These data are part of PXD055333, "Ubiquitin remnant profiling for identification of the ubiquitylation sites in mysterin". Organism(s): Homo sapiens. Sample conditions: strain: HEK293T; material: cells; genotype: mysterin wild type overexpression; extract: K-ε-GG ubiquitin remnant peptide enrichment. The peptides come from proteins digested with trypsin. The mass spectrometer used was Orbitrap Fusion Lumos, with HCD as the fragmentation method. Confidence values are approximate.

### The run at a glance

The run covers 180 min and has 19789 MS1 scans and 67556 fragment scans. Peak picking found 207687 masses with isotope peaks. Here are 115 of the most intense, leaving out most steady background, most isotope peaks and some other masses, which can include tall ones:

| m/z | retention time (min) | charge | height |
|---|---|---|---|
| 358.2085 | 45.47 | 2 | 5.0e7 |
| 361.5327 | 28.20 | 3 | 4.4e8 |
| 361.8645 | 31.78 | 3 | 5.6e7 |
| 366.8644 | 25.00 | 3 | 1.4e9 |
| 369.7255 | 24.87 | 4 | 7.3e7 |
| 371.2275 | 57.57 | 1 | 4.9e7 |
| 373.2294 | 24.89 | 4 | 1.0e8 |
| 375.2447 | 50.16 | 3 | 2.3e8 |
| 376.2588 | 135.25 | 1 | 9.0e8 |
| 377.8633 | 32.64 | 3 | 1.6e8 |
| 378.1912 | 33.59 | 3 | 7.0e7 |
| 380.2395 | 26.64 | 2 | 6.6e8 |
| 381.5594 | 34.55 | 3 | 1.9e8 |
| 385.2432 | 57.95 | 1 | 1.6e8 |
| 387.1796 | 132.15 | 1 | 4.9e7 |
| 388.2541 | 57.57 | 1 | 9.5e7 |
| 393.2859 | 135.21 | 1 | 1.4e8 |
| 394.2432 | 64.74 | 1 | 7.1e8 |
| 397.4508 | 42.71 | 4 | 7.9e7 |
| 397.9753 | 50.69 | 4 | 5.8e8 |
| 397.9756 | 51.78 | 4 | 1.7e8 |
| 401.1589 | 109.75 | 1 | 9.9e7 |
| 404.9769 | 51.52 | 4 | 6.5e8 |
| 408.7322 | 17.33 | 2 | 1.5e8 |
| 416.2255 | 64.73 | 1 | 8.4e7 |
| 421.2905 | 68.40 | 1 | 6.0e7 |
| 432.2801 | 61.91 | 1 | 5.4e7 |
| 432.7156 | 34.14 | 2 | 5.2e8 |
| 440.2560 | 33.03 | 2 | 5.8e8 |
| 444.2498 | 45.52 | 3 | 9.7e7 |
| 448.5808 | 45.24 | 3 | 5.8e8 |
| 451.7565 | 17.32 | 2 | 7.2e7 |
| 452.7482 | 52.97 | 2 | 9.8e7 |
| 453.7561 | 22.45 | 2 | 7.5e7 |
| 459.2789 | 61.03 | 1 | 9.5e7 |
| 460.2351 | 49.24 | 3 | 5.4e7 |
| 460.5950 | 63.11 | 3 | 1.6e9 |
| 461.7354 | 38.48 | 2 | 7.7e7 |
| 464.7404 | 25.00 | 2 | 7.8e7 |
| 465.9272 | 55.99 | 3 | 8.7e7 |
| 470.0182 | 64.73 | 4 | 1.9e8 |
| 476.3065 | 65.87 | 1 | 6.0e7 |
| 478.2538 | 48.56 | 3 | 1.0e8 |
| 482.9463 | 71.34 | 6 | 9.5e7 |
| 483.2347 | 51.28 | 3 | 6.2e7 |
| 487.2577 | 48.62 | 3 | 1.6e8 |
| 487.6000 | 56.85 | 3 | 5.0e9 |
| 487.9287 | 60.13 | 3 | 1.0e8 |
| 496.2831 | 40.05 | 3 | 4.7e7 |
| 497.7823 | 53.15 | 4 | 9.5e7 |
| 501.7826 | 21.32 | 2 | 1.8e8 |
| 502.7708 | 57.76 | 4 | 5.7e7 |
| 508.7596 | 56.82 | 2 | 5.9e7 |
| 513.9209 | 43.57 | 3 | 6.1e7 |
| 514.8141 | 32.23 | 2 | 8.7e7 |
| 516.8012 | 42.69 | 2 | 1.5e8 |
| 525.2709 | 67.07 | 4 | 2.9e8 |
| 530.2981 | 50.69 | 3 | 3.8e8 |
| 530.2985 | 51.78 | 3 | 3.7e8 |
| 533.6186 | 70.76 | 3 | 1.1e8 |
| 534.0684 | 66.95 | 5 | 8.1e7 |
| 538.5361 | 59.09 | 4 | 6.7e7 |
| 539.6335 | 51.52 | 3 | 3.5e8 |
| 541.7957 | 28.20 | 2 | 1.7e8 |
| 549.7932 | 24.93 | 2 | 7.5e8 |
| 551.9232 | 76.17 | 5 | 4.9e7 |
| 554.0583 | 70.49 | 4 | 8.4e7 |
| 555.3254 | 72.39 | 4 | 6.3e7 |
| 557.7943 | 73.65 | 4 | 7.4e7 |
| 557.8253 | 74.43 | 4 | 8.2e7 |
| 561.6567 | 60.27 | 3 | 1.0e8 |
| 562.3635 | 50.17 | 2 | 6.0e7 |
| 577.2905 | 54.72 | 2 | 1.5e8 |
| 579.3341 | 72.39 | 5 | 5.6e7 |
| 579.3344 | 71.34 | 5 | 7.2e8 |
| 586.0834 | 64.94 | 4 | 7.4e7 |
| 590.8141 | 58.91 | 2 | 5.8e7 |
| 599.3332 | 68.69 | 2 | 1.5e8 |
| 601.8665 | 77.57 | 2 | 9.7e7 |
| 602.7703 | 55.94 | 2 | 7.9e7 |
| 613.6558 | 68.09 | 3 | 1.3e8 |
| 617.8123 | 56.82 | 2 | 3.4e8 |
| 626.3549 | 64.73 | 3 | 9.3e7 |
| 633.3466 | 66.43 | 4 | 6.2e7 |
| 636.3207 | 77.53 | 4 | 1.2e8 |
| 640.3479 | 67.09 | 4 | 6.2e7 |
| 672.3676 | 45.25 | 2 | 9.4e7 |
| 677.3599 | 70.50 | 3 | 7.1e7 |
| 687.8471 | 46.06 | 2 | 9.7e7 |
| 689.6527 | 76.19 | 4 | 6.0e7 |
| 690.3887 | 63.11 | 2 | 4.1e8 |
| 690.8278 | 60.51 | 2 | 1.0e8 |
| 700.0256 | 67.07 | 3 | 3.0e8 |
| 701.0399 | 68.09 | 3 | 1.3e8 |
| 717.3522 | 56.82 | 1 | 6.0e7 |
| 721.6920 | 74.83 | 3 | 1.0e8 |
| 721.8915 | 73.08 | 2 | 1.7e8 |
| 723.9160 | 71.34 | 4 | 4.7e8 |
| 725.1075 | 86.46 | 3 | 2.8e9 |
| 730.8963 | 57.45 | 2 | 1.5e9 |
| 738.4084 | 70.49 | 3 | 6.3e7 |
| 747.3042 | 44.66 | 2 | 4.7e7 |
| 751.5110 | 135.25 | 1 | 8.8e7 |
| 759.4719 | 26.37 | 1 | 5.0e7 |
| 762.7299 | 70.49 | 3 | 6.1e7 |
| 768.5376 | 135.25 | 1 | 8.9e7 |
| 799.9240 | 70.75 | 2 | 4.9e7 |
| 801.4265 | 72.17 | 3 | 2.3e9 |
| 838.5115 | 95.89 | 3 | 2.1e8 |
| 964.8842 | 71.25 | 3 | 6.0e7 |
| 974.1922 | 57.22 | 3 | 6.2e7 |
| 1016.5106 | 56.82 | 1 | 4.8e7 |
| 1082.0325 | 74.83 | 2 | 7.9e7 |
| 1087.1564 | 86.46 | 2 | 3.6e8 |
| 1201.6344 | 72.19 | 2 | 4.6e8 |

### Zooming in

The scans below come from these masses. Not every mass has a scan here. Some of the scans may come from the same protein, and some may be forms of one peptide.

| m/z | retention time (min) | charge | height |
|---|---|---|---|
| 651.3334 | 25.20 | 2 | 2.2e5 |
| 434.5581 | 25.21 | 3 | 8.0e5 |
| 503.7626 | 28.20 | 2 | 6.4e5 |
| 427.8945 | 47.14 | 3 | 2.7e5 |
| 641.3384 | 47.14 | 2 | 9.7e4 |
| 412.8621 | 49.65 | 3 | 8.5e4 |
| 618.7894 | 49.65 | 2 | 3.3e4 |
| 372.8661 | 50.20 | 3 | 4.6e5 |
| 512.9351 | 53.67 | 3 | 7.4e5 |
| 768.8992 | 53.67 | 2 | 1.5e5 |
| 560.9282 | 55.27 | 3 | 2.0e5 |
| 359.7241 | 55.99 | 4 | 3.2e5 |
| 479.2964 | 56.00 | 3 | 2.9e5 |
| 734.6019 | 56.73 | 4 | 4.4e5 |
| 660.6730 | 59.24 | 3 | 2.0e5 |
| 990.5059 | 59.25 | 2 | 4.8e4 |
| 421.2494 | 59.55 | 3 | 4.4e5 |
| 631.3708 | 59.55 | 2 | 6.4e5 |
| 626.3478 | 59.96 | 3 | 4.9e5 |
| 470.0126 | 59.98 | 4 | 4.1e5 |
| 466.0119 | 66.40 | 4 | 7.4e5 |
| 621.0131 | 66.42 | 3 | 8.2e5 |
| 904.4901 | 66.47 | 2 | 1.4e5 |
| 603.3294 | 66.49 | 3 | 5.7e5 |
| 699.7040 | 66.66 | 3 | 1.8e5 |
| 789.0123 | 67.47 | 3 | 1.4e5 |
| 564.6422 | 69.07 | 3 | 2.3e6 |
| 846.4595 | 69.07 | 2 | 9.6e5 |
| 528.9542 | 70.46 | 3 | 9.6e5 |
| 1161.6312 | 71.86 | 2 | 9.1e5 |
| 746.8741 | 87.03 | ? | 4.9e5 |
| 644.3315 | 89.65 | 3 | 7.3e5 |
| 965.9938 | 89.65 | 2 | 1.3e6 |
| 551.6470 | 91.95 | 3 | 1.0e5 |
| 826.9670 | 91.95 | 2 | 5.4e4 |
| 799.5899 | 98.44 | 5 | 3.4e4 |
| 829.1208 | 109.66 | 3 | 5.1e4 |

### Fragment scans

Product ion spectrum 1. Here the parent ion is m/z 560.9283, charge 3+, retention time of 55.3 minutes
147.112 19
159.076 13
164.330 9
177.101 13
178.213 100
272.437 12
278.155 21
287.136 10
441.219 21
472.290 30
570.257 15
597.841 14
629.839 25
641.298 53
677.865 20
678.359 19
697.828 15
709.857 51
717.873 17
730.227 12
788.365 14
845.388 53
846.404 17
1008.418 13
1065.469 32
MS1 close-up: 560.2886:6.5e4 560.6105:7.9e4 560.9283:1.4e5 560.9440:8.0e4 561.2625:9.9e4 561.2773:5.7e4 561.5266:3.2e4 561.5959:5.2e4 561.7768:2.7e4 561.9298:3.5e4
Interpretation: TGQSK[GG]GYGFAEYMK
How sure: 99%
Lower-ranked matches: none
From: Ribonucleoprotein PTB-binding 1 (RAVER1, Q8IY67)
Labelled peaks:
m/z 147.112: y1+
m/z 278.155: y2+
m/z 441.219: y3+
m/z 570.257: y4+
m/z 641.298: y5+
m/z 788.365: y6+
m/z 845.388: y7+
m/z 1065.469: y9+
m/z 697.828: y11++
m/z 159.076: b2+
m/z 287.136: b3+

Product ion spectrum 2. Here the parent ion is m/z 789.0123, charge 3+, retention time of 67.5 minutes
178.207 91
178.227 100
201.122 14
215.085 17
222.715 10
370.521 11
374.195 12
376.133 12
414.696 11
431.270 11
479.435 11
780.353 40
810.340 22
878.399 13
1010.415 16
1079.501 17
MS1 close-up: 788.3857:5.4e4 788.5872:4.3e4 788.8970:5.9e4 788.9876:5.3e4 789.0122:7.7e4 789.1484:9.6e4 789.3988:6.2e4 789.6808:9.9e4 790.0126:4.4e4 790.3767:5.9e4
Interpretation: MTLC[Carbamidomethyl]AGIC[Carbamidomethyl]SYEGK[GG]GGMC[Carbamidomethyl]SIR
How sure: 60%
Lower-ranked matches: none
From: DNA-dependent metalloprotease SPRTN (SPRTN, Q9H040), if the peptide is right
Labelled peaks:
m/z 780.353: y7+
m/z 1079.501: y9+
m/z 1010.415: y17++
m/z 215.085: b2-H2O+

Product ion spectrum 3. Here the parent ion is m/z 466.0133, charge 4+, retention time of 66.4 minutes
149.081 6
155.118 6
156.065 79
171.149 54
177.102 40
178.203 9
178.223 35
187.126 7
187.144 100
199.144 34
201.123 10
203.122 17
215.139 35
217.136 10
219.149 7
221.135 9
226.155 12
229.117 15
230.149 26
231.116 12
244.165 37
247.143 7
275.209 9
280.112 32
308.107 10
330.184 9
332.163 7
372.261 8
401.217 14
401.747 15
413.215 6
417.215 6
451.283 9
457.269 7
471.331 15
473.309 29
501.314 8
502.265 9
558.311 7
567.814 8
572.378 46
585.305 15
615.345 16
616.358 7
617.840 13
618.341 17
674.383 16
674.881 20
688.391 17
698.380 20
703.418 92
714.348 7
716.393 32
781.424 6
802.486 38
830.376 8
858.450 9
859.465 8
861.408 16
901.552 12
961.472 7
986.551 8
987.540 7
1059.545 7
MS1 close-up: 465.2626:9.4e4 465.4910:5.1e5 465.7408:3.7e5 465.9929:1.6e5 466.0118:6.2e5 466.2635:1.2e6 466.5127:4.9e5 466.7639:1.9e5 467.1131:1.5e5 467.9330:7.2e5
Interpretation: IDEK[GG]NFVVVMVTKPK
How sure: 99%
Lower-ranked matches: none
From: UV excision repair protein RAD23 homolog B (RAD23B, P54727)
Labelled peaks:
m/z 244.165: y2+
m/z 372.261: y3+
m/z 473.309: y4+
m/z 572.378: y5+
m/z 703.418: y6+
m/z 802.486: y7+
m/z 401.747: y7++
m/z 901.552: y8+
m/z 451.283: y8++
m/z 229.117: b2+
m/z 714.348: b5+
m/z 861.408: b6+
m/z 1059.545: b8+
m/z 226.155: y2-H2O+
m/z 201.123: a2+
m/z 330.184: internal VVM
m/z 332.163: internal MVT

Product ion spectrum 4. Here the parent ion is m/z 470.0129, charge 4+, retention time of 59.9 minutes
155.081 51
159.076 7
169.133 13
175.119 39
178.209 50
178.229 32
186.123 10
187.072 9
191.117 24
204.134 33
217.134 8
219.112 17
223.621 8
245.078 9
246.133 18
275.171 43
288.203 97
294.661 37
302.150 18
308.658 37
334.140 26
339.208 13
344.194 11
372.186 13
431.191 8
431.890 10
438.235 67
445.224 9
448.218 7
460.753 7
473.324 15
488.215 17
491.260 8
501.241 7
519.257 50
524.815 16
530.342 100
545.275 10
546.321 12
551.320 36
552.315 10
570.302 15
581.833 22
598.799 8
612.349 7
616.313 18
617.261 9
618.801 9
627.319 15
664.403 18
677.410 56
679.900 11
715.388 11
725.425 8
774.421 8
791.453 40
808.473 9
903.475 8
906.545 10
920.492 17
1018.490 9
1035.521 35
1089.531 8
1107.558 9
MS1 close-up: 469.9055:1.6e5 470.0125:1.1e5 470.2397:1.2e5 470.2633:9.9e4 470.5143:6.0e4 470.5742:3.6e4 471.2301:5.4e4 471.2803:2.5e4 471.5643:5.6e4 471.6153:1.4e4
Interpretation: GKDAFPVAGQK[GG]LIYAGK
How sure: 99%
Lower-ranked matches: none
From: UV excision repair protein RAD23 homolog B (RAD23B, P54727)
Labelled peaks:
m/z 204.134: y2+
m/z 275.171: y3+
m/z 438.235: y4+
m/z 551.320: y5+
m/z 664.403: y6+
m/z 906.545: y7+
m/z 546.321: y9++
m/z 581.833: y10++
m/z 679.900: y12++
m/z 186.123: b2+
m/z 372.186: b4+
m/z 519.257: b5+
m/z 616.313: b6+
m/z 308.658: b6++
m/z 715.388: b7+
m/z 501.241: b5-H2O+
m/z 598.799: b11-NH3++
m/z 344.194: a4+
m/z 491.260: a5+
m/z 334.140: internal DAF
m/z 431.191: internal DAFP

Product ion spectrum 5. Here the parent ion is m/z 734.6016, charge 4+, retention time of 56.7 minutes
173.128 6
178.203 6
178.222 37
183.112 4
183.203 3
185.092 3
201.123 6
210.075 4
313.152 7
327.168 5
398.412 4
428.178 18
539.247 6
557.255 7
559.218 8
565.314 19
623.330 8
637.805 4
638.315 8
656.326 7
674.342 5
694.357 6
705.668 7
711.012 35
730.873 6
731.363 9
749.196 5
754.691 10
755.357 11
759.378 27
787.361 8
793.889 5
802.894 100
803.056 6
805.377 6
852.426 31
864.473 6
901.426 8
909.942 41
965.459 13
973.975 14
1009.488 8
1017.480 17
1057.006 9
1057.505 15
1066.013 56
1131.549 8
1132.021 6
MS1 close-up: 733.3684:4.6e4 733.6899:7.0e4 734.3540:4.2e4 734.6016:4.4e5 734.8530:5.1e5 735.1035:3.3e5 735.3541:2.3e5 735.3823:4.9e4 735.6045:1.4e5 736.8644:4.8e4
Interpretation: VTESASVMPSQDVSGSEDTFPNK[GG]RPR
How sure: 90%
Lower-ranked matches: none
From: DNA-dependent metalloprotease SPRTN (SPRTN, Q9H040)
Labelled peaks:
m/z 565.314: y8++
m/z 730.873: y11++
m/z 759.378: y12++
m/z 802.894: y13++
m/z 852.426: y14++
m/z 909.942: y15++
m/z 973.975: y16++
m/z 1017.480: y17++
m/z 1066.013: y18++
m/z 711.012: y18+++
m/z 754.691: y19+++
m/z 201.123: b2+
m/z 674.342: b7+
m/z 805.377: b8+
m/z 864.473: y6-NH3+
m/z 793.889: y13-H2O++
m/z 901.426: y15-NH3++
m/z 965.459: y16-NH3++
m/z 1057.006: y18-H2O++
m/z 1057.505: y18-NH3++
m/z 183.112: b2-H2O+
m/z 557.255: b6-H2O+
m/z 656.326: b7-H2O+
m/z 787.361: b8-H2O+
m/z 173.128: a2+
m/z 185.092: internal PS
m/z 313.152: internal PSQ
m/z 428.178: internal PSQD

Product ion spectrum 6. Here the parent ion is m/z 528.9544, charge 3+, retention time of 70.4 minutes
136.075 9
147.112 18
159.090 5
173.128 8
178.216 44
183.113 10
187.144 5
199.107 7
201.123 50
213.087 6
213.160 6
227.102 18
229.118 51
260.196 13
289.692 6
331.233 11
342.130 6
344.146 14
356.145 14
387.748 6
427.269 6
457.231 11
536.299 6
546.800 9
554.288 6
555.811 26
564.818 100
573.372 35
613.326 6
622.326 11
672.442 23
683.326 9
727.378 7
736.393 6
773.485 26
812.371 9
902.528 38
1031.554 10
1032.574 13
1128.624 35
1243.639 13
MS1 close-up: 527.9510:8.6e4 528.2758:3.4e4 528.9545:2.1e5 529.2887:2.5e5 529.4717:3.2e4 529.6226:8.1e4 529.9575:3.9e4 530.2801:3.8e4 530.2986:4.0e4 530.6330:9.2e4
Interpretation: IDIDPEETVK[GG]ALK
How sure: 99%
Lower-ranked matches: none
From: UV excision repair protein RAD23 homolog B (RAD23B, P54727)
Labelled peaks:
m/z 147.112: y1+
m/z 260.196: y2+
m/z 331.233: y3+
m/z 573.372: y4+
m/z 672.442: y5+
m/z 773.485: y6+
m/z 902.528: y7+
m/z 1031.554: y8+
m/z 1128.624: y9+
m/z 564.818: y9++
m/z 1243.639: y10+
m/z 622.326: y10++
m/z 736.393: y12++
m/z 229.118: b2+
m/z 457.231: b4+
m/z 554.288: b5+
m/z 683.326: b6+
m/z 812.371: b7+
m/z 555.811: y9-H2O++
m/z 613.326: y10-H2O++
m/z 727.378: y12-H2O++
m/z 201.123: a2+
m/z 199.107: internal PE-CO
m/z 213.087: internal DP
m/z 227.102: internal PE
m/z 342.130: internal DPE
m/z 344.146: internal DID
m/z 356.145: internal PEE
m/z 427.269: internal K[GG]AL

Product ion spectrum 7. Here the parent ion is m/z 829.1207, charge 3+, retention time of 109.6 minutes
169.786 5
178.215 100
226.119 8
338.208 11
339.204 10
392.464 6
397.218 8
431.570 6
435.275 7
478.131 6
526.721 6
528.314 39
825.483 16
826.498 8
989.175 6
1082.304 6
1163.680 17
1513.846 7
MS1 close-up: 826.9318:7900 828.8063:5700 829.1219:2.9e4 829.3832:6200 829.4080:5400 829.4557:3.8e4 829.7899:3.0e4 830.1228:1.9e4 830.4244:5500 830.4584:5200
Interpretation: [Gln->pyro-Glu]-QILLGPNTGLSGGMPGALPSLPGK[GG]I
How sure: 60%
Lower-ranked matches: none
From: Mitochondrial import receptor subunit TOM22 homolog (TOMM22, Q9NS69), if the peptide is right
Labelled peaks:
m/z 528.314: y4+
m/z 825.483: y7+
m/z 1163.680: y11+
m/z 338.208: b3+
m/z 226.119: internal PGA
m/z 339.204: internal PGAL
m/z 397.218: internal PGK[GG]

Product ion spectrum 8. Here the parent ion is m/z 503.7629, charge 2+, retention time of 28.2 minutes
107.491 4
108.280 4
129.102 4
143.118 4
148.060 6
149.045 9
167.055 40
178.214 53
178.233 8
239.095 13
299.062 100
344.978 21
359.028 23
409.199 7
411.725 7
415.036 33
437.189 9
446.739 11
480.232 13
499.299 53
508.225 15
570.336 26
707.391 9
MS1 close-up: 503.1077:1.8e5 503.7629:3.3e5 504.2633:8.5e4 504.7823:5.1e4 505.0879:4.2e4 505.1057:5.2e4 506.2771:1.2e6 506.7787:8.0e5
Interpretation: no confident match

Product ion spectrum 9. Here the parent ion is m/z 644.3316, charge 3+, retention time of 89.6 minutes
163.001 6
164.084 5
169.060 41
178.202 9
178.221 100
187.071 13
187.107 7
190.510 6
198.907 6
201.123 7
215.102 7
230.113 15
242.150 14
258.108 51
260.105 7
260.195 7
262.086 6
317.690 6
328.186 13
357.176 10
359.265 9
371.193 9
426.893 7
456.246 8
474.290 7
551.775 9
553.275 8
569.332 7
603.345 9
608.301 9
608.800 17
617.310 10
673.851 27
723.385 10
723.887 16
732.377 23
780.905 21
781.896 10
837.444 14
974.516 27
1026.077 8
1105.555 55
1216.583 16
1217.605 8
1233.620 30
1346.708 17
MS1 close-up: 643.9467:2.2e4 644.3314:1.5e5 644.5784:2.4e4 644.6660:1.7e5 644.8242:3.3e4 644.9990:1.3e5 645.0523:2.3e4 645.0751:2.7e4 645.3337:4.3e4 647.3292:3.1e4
Interpretation: [Acetyl]-SGALDVLQMK[GG]EEDVLK
How sure: 99%
Lower-ranked matches: none
From: Small ribosomal subunit protein uS2 (RPSA, P08865) (or a close relative)
Labelled peaks:
m/z 260.195: y2+
m/z 359.265: y3+
m/z 474.290: y4+
m/z 732.377: y6+
m/z 974.516: y7+
m/z 1105.555: y8+
m/z 553.275: y8++
m/z 1233.620: y9+
m/z 617.310: y9++
m/z 1346.708: y10+
m/z 673.851: y10++
m/z 723.385: y11++
m/z 780.905: y12++
m/z 837.444: y13++
m/z 187.071: b2+
m/z 258.108: b3+
m/z 371.193: b4+
m/z 1216.583: y9-NH3+
m/z 608.301: y9-H2O++
m/z 608.800: y9-NH3++
m/z 169.060: b2-H2O+
m/z 230.113: a3+
m/z 187.107: internal DV-CO
m/z 215.102: internal DV
m/z 242.150: internal LQ
m/z 260.105: internal QM
m/z 328.186: internal LDV
m/z 357.176: internal GALD
m/z 456.246: internal DVLQ
m/z 723.887: y11++ iso1

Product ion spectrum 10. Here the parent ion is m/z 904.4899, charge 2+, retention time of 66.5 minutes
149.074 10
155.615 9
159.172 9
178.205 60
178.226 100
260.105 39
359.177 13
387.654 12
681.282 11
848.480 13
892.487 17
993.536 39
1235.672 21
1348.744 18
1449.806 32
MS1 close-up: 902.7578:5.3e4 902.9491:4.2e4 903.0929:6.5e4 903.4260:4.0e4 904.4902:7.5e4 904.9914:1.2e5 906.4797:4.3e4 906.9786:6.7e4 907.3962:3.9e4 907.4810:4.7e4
Interpretation: MQVTLK[GG]TLQQQTFK
How sure: 90%
Lower-ranked matches: none
From: UV excision repair protein RAD23 homolog B (RAD23B, P54727)
Labelled peaks:
m/z 892.487: y7+
m/z 993.536: y8+
m/z 1235.672: y9+
m/z 1348.744: y10+
m/z 1449.806: y11+
m/z 260.105: b2+
m/z 359.177: b3+

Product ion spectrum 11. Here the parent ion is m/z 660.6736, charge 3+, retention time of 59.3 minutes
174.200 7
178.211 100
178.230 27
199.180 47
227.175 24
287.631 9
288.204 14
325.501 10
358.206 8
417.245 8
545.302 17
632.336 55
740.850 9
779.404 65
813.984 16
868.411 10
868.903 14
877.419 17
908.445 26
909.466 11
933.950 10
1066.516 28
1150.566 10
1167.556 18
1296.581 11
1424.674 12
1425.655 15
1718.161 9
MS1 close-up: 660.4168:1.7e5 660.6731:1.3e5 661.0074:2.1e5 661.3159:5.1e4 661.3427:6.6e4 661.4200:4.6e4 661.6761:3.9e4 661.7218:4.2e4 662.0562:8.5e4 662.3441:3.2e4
Interpretation: LLSK[GG]QETGTEFSQELR
How sure: 99%
Lower-ranked matches: none
From: IQ calmodulin-binding motif-containing protein 1 (IQCB1, Q15051)
Labelled peaks:
m/z 288.204: y2+
m/z 417.245: y3+
m/z 545.302: y4+
m/z 632.336: y5+
m/z 779.404: y6+
m/z 908.445: y7+
m/z 1066.516: y9+
m/z 1167.556: y10+
m/z 1424.674: y12+
m/z 877.419: y14++
m/z 227.175: b2+
m/z 868.411: y14-H2O++
m/z 868.903: y14-NH3++
m/z 199.180: a2+

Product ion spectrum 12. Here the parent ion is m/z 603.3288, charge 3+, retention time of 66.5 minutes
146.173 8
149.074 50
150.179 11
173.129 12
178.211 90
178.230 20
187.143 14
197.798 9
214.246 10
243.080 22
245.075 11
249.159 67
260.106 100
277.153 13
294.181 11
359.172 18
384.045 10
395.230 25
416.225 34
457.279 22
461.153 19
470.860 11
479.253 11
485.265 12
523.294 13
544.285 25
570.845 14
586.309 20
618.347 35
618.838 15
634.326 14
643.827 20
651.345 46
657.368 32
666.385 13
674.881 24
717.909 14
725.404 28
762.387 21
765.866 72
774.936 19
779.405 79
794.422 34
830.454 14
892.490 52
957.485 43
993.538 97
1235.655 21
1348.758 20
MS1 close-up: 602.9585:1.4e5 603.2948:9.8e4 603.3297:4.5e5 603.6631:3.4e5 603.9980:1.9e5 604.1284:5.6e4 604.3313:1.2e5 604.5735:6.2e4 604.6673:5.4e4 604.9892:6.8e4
Same neutral mass as scan 10, at another charge and at about the same time. Shared peaks include that scan's b2+, b3+, y7+, y8+, y9+ and y10+.
Interpretation: MQVTLK[GG]TLQQQTFK
How sure: 99%
Lower-ranked matches: none
From: UV excision repair protein RAD23 homolog B (RAD23B, P54727)
Labelled peaks:
m/z 294.181: y2+
m/z 395.230: y3+
m/z 523.294: y4+
m/z 651.345: y5+
m/z 779.405: y6+
m/z 892.490: y7+
m/z 993.538: y8+
m/z 1235.655: y9+
m/z 618.347: y9++
m/z 1348.758: y10+
m/z 674.881: y10++
m/z 725.404: y11++
m/z 774.936: y12++
m/z 260.106: b2+
m/z 359.172: b3+
m/z 277.153: y2-NH3+
m/z 634.326: y5-NH3+
m/z 762.387: y6-NH3+
m/z 830.454: y13-NH3++
m/z 243.080: b2-NH3+
m/z 457.279: internal TLK[GG]

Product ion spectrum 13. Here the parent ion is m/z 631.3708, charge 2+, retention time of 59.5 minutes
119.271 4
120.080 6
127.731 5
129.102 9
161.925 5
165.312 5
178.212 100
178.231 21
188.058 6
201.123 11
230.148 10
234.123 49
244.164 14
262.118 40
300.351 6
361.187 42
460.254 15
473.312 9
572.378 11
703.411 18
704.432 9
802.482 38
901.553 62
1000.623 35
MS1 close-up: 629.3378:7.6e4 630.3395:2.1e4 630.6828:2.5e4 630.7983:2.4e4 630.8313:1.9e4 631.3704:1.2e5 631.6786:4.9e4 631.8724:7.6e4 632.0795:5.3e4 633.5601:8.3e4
Relative to scan 3, this peptide measures about 599.30 Da lighter. Shared peaks include scan 3's y2+, y4+, y5+, y6+, y7+ and y8+. Shifted by that mass: scan 3's b6+ to 262.118 (b2+ here), b8+ to 460.254 (b4+ here).
Interpretation: NFVVVMVTKPK
How sure: 99%
Lower-ranked matches: none
From: UV excision repair protein RAD23 homolog B (RAD23B, P54727)
Labelled peaks:
m/z 244.164: y2+
m/z 473.312: y4+
m/z 572.378: y5+
m/z 703.411: y6+
m/z 802.482: y7+
m/z 901.553: y8+
m/z 1000.623: y9+
m/z 262.118: b2+
m/z 361.187: b3+
m/z 460.254: b4+
m/z 129.102: y1-H2O+
m/z 234.123: a2+
m/z 201.123: internal VT
m/z 230.148: internal TK
m/z 120.080: Imm-F

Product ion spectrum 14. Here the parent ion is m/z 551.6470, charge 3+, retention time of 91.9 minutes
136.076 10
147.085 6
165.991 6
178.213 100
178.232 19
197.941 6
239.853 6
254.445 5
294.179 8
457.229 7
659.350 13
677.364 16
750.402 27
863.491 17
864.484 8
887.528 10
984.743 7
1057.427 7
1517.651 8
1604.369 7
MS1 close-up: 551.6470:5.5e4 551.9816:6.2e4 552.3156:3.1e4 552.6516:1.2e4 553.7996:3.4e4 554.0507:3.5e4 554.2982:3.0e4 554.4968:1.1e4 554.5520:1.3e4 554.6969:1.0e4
Interpretation: K[GG]ALYSILDEVIFK
How sure: 90%
Lower-ranked matches: none
From: IQ calmodulin-binding motif-containing protein 1 (IQCB1, Q15051)
Labelled peaks:
m/z 294.179: y2+
m/z 750.402: y6+
m/z 863.491: y7+
m/z 677.364: b5+
m/z 659.350: b5-H2O+
m/z 457.229: internal LDEV
m/z 136.076: Imm-Y

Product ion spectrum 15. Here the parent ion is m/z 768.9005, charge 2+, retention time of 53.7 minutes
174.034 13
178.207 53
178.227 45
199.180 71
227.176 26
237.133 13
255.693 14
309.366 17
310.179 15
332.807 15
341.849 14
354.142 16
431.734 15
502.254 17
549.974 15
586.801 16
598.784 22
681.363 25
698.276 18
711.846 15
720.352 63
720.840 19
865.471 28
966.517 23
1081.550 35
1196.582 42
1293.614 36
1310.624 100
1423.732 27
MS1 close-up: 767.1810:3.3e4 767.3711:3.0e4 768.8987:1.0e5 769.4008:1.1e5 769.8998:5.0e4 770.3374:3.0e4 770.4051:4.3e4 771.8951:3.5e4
Interpretation: ILNDDTALK[GG]EYK
How sure: 95%
Lower-ranked matches: none
From: UV excision repair protein RAD23 homolog B (RAD23B, P54727)
Labelled peaks:
m/z 310.179: y2+
m/z 681.363: y4+
m/z 865.471: y6+
m/z 966.517: y7+
m/z 1081.550: y8+
m/z 1196.582: y9+
m/z 598.784: y9++
m/z 1310.624: y10+
m/z 1423.732: y11+
m/z 227.176: b2+
m/z 1293.614: y10-NH3+
m/z 199.180: a2+

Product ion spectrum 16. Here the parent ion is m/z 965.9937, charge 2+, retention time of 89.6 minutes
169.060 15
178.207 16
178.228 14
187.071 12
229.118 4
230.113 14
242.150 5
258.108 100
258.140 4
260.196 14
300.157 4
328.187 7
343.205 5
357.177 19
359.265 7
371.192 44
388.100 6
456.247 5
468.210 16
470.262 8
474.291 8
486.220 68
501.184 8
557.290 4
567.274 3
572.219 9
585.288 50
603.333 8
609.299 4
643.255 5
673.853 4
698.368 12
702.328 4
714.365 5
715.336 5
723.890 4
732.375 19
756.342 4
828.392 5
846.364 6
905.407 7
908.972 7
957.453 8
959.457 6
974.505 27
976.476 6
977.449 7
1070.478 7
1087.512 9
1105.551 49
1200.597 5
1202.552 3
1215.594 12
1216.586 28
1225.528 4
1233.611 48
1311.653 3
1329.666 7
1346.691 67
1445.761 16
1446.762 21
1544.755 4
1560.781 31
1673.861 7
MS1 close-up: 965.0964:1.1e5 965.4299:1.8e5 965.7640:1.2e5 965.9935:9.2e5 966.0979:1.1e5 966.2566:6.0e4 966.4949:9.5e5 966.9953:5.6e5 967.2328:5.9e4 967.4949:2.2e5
Same neutral mass as scan 9, in a different charge state and at about the same time. Recurring here: that scan's y3+, y4+, y6+, y7+, y8+, y9+, y10+ and y10++.
Interpretation: [Acetyl]-SGALDVLQMK[GG]EEDVLK
How sure: 99%
Lower-ranked matches: none
From: Small ribosomal subunit protein uS2 (RPSA, P08865) (or a close relative)
Labelled peaks:
m/z 260.196: y2+
m/z 359.265: y3+
m/z 474.291: y4+
m/z 603.333: y5+
m/z 732.375: y6+
m/z 974.505: y7+
m/z 1105.551: y8+
m/z 1233.611: y9+
m/z 1346.691: y10+
m/z 673.853: y10++
m/z 1445.761: y11+
m/z 1560.781: y12+
m/z 1673.861: y13+
m/z 187.071: b2+
m/z 258.108: b3+
m/z 371.192: b4+
m/z 486.220: b5+
m/z 585.288: b6+
m/z 698.368: b7+
m/z 714.365: y6-H2O+
m/z 1215.594: y9-H2O+
m/z 1216.586: y9-NH3+
m/z 1329.666: y10-NH3+
m/z 169.060: b2-H2O+
m/z 468.210: b5-H2O+
m/z 567.274: b6-H2O+
m/z 230.113: a3+
m/z 557.290: a6+
m/z 229.118: internal LD
m/z 242.150: internal LQ
m/z 300.157: internal ALD
m/z 328.187: internal LDV
m/z 357.177: internal GALD
m/z 456.247: internal DVLQ
m/z 1446.762: y11+ iso1

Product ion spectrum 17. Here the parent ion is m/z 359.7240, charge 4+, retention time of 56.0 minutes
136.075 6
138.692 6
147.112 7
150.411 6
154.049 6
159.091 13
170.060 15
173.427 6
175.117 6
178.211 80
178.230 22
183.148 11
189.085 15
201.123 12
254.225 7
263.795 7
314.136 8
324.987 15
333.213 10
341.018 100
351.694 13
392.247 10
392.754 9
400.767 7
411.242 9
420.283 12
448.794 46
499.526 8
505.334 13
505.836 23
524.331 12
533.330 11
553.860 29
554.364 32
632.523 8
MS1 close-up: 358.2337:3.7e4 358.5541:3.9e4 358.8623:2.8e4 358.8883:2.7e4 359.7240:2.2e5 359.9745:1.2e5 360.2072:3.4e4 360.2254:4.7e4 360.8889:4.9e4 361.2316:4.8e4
Interpretation: LSEPLLK[GG]LRPR
How sure: 99%
Lower-ranked matches: none
From: DNA-dependent metalloprotease SPRTN (SPRTN, Q9H040)
Labelled peaks:
m/z 175.117: y1+
m/z 392.247: y5++
m/z 448.794: y6++
m/z 505.334: y7++
m/z 553.860: y8++
m/z 201.123: b2+
m/z 411.242: y3-NH3+
m/z 524.331: y4-NH3+
m/z 314.136: internal SEP
m/z 554.364: y8++ iso1

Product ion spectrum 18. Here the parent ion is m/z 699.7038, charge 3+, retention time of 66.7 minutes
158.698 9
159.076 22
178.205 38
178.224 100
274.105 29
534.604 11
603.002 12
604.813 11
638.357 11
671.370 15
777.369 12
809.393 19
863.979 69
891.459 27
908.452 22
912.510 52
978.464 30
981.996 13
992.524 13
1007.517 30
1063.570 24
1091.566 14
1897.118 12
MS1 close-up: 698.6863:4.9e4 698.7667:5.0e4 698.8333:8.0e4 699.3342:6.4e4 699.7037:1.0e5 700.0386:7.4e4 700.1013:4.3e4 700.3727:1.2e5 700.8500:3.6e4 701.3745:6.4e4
Interpretation: SADPPPAIWVATTK[GG]STVNK
How sure: 55%
Lower-ranked matches: SADPPPAIWVATTKSTVNK[GG] 35%
From: WD repeat-containing protein 48 (WDR48, Q8TAF3)
Labelled peaks (top candidate):
m/z 992.524: y8+
m/z 1063.570: y9+
m/z 863.979: y15++
m/z 912.510: y16++
m/z 159.076: b2+
m/z 274.105: b3+

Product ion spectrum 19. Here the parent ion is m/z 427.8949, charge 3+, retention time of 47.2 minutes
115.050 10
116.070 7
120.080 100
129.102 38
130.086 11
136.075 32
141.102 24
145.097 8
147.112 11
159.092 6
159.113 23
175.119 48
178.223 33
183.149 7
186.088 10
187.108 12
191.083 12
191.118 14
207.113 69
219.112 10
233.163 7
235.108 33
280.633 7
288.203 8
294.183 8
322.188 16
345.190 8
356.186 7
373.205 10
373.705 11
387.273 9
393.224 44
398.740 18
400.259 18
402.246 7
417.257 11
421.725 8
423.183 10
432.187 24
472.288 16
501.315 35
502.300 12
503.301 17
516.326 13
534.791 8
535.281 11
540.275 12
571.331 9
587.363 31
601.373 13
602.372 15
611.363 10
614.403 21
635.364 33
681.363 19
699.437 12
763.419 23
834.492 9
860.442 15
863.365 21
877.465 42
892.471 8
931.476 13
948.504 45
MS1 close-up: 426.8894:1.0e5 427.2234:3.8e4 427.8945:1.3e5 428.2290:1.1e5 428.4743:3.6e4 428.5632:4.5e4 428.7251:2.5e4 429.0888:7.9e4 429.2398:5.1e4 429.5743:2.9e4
Interpretation: VSFANQK[GG]AFR
How sure: 99%
Lower-ranked matches: none
From: DNA-dependent metalloprotease SPRTN (SPRTN, Q9H040)
Labelled peaks:
m/z 175.119: y1+
m/z 322.188: y2+
m/z 393.224: y3+
m/z 635.364: y4+
m/z 763.419: y5+
m/z 877.465: y6+
m/z 948.504: y7+
m/z 187.108: b2+
m/z 373.705: y5-NH3++
m/z 860.442: y6-NH3+
m/z 931.476: y7-NH3+
m/z 159.113: a2+
m/z 120.080: Imm-F

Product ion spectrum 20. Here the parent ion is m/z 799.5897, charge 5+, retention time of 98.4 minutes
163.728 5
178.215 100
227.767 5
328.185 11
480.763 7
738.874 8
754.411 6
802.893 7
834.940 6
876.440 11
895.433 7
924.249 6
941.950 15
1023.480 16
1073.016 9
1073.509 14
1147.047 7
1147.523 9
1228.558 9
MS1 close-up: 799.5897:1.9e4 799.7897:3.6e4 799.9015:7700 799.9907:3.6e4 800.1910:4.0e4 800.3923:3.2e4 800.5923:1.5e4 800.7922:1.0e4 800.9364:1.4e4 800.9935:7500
Interpretation: VDIVAINDPFIDLNYM[Oxidation]VYMFQYDSTHGKFHGTVK
How sure: 60%
Lower-ranked matches: none
From: Glyceraldehyde-3-phosphate dehydrogenase (GAPDH, P04406), if the peptide is right
Labelled peaks:
m/z 738.874: y13++
m/z 802.893: y14++
m/z 876.440: y15++
m/z 941.950: y16++
m/z 1023.480: y17++
m/z 1073.016: y18++
m/z 328.185: b3+
m/z 1073.509: y18++ iso1

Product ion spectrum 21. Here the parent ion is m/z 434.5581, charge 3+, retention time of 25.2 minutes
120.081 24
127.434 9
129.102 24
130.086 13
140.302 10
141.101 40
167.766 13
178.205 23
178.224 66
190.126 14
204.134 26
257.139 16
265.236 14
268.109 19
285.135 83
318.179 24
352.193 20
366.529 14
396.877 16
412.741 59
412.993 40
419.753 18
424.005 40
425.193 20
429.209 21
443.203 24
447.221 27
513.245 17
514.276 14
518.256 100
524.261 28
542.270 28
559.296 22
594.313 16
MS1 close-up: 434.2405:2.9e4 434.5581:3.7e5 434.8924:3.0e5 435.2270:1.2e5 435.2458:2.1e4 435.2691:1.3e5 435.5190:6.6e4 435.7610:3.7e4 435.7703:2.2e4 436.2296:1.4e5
Interpretation: FHGTVK[GG]AENGK
How sure: 99%
Lower-ranked matches: none
From: Glyceraldehyde-3-phosphate dehydrogenase (GAPDH, P04406)
Labelled peaks:
m/z 204.134: y2+
m/z 318.179: y3+
m/z 447.221: y4+
m/z 518.256: y5+
m/z 285.135: b2+
m/z 443.203: b4+
m/z 542.270: b5+
m/z 129.102: y1-H2O+
m/z 130.086: y1-NH3+
m/z 429.209: y4-H2O+
m/z 425.193: b4-H2O+
m/z 524.261: b5-H2O+
m/z 257.139: a2+
m/z 514.276: a5+
m/z 120.081: Imm-F

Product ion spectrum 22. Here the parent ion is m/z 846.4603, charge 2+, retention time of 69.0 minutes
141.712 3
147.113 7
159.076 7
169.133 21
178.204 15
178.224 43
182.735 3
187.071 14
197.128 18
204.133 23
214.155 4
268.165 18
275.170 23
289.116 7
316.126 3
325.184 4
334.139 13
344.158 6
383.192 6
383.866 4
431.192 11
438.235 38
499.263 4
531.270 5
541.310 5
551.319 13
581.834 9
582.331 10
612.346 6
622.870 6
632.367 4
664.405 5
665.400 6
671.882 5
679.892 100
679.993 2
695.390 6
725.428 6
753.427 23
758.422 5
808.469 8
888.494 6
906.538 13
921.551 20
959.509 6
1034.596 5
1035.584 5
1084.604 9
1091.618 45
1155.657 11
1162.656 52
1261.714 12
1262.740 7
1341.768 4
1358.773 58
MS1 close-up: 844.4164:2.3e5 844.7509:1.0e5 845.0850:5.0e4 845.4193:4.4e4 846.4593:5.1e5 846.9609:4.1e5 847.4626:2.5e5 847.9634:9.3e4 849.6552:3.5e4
Against scan 4, this peptide measures about 185.12 Da lighter. Recurring here: scan 4's y2+, y3+, y4+, y5+, y6+, y7+, y10++ and y12++. Shifted by that mass: scan 4's b4+ to 187.071 (b2+ here), b5+ to 334.139 (b3+ here), b6+ to 431.192 (b4+ here).
Interpretation: DAFPVAGQK[GG]LIYAGK
How sure: 99%
Lower-ranked matches: none
From: UV excision repair protein RAD23 homolog B (RAD23B, P54727) (or a close relative)
Labelled peaks:
m/z 147.113: y1+
m/z 204.133: y2+
m/z 275.170: y3+
m/z 438.235: y4+
m/z 551.319: y5+
m/z 664.405: y6+
m/z 906.538: y7+
m/z 1034.596: y8+
m/z 1091.618: y9+
m/z 1162.656: y10+
m/z 581.834: y10++
m/z 1261.714: y11+
m/z 1358.773: y12+
m/z 679.892: y12++
m/z 753.427: y13++
m/z 187.071: b2+
m/z 334.139: b3+
m/z 431.192: b4+
m/z 316.126: b3-H2O+
m/z 159.076: a2+
m/z 169.133: internal PV-CO
m/z 197.128: internal PV
m/z 268.165: internal PVA
m/z 325.184: internal PVAG
m/z 499.263: internal AGQK[GG]
m/z 541.310: internal GQK[GG]L
m/z 582.331: y10++ iso1

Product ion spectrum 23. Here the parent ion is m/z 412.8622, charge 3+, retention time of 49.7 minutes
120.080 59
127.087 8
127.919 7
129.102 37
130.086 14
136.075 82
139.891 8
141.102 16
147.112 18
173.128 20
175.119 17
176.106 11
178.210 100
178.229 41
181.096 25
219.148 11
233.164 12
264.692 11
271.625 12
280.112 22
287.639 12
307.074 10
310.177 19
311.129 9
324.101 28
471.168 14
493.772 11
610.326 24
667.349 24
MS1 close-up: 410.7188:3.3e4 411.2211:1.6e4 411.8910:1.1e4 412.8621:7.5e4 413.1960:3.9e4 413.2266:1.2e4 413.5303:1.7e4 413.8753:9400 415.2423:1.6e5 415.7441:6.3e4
Interpretation: YC[Carbamidomethyl]FVDK[GG]YK
How sure: 99%
Lower-ranked matches: none
From: Ribonucleoprotein PTB-binding 1 (RAVER1, Q8IY67)
Labelled peaks:
m/z 147.112: y1+
m/z 310.177: y2+
m/z 667.349: y4+
m/z 324.101: b2+
m/z 471.168: b3+
m/z 129.102: y1-H2O+
m/z 130.086: y1-NH3+
m/z 120.080: Imm-F
m/z 136.075: Imm-Y

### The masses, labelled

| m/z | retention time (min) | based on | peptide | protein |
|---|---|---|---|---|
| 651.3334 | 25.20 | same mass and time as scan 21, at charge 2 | FHGTVK[GG]AENGK | GAPDH |
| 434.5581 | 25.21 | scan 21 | FHGTVK[GG]AENGK | GAPDH |
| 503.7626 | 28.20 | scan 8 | unlabelled | - |
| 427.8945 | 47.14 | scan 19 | VSFANQK[GG]AFR | SPRTN |
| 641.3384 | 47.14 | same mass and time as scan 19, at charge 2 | VSFANQK[GG]AFR | SPRTN |
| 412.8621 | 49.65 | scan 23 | YC[Carbamidomethyl]FVDK[GG]YK | RAVER1 |
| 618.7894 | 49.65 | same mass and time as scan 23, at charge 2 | YC[Carbamidomethyl]FVDK[GG]YK | RAVER1 |
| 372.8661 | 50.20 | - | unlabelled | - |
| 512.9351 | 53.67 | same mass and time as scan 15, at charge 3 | ILNDDTALK[GG]EYK | RAD23B |
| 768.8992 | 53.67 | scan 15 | ILNDDTALK[GG]EYK | RAD23B |
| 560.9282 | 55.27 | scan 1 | TGQSK[GG]GYGFAEYMK | RAVER1 |
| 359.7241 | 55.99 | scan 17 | LSEPLLK[GG]LRPR | SPRTN |
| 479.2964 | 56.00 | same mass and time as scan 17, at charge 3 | LSEPLLK[GG]LRPR | SPRTN |
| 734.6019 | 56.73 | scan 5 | VTESASVMPSQDVSGSEDTFPNK[GG]RPR | SPRTN |
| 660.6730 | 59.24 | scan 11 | LLSK[GG]QETGTEFSQELR | IQCB1 |
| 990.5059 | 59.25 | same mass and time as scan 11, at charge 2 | LLSK[GG]QETGTEFSQELR | IQCB1 |
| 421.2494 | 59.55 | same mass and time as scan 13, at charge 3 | NFVVVMVTKPK | RAD23B |
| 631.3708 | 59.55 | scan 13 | NFVVVMVTKPK | RAD23B |
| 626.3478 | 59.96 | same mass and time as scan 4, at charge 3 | GKDAFPVAGQK[GG]LIYAGK | RAD23B |
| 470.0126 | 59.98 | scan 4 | GKDAFPVAGQK[GG]LIYAGK | RAD23B |
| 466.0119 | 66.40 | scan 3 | IDEK[GG]NFVVVMVTKPK | RAD23B |
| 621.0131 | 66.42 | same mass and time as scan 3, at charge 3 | IDEK[GG]NFVVVMVTKPK | RAD23B |
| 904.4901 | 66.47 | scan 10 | MQVTLK[GG]TLQQQTFK | RAD23B |
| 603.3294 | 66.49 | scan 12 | MQVTLK[GG]TLQQQTFK | RAD23B |
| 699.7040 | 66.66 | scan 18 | SADPPPAIWVATTK[GG]STVNK (site uncertain) | WDR48 |
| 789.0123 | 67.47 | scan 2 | MTLC[Carbamidomethyl]AGIC[Carbamidomethyl]SYEGK[GG]GGMC[Carbamidomethyl]SIR (uncertain) | SPRTN, if the peptide is right |
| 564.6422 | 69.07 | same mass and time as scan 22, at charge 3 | DAFPVAGQK[GG]LIYAGK | RAD23B (or a close relative) |
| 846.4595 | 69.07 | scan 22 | DAFPVAGQK[GG]LIYAGK | RAD23B (or a close relative) |
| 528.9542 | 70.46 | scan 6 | IDIDPEETVK[GG]ALK | RAD23B |
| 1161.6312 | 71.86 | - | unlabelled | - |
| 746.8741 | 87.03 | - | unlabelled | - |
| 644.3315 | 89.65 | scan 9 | [Acetyl]-SGALDVLQMK[GG]EEDVLK | RPSA (or a close relative) |
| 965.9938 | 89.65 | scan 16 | [Acetyl]-SGALDVLQMK[GG]EEDVLK | RPSA (or a close relative) |
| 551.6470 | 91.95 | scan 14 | K[GG]ALYSILDEVIFK | IQCB1 |
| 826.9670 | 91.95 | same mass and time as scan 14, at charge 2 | K[GG]ALYSILDEVIFK | IQCB1 |
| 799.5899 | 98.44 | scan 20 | VDIVAINDPFIDLNYM[Oxidation]VYMFQYDSTHGKFHGTVK (uncertain) | GAPDH, if the peptide is right |
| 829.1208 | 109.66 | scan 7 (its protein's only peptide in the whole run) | [Gln->pyro-Glu]-QILLGPNTGLSGGMPGALPSLPGK[GG]I (uncertain) | TOMM22, if the peptide is right (rests on one peptide) |

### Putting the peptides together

- Scans 1 and 23: 2 peptides of Ribonucleoprotein PTB-binding 1 (RAVER1, Q8IY67). These scans cover residues 86-93 and 169-182 of its 606 residues.
- Scans 3, 4, 6, 10, 12, 13, 15 and 22: 7 peptides of UV excision repair protein RAD23 homolog B (RAD23B, P54727). These scans cover residues 1-27 and 35-78 of its 409 residues. 1 of the peptides could also come from a close relative.
- Scans 5, 17 and 19: 3 peptides of DNA-dependent metalloprotease SPRTN (SPRTN, Q9H040). These scans cover residues 92-102, 335-344 and 385-410 of its 489 residues. Scan 2 may belong here too.
- Scans 11 and 14: 2 peptides of IQ calmodulin-binding motif-containing protein 1 (IQCB1, Q15051). These scans cover residues 205-217 and 260-275 of its 598 residues.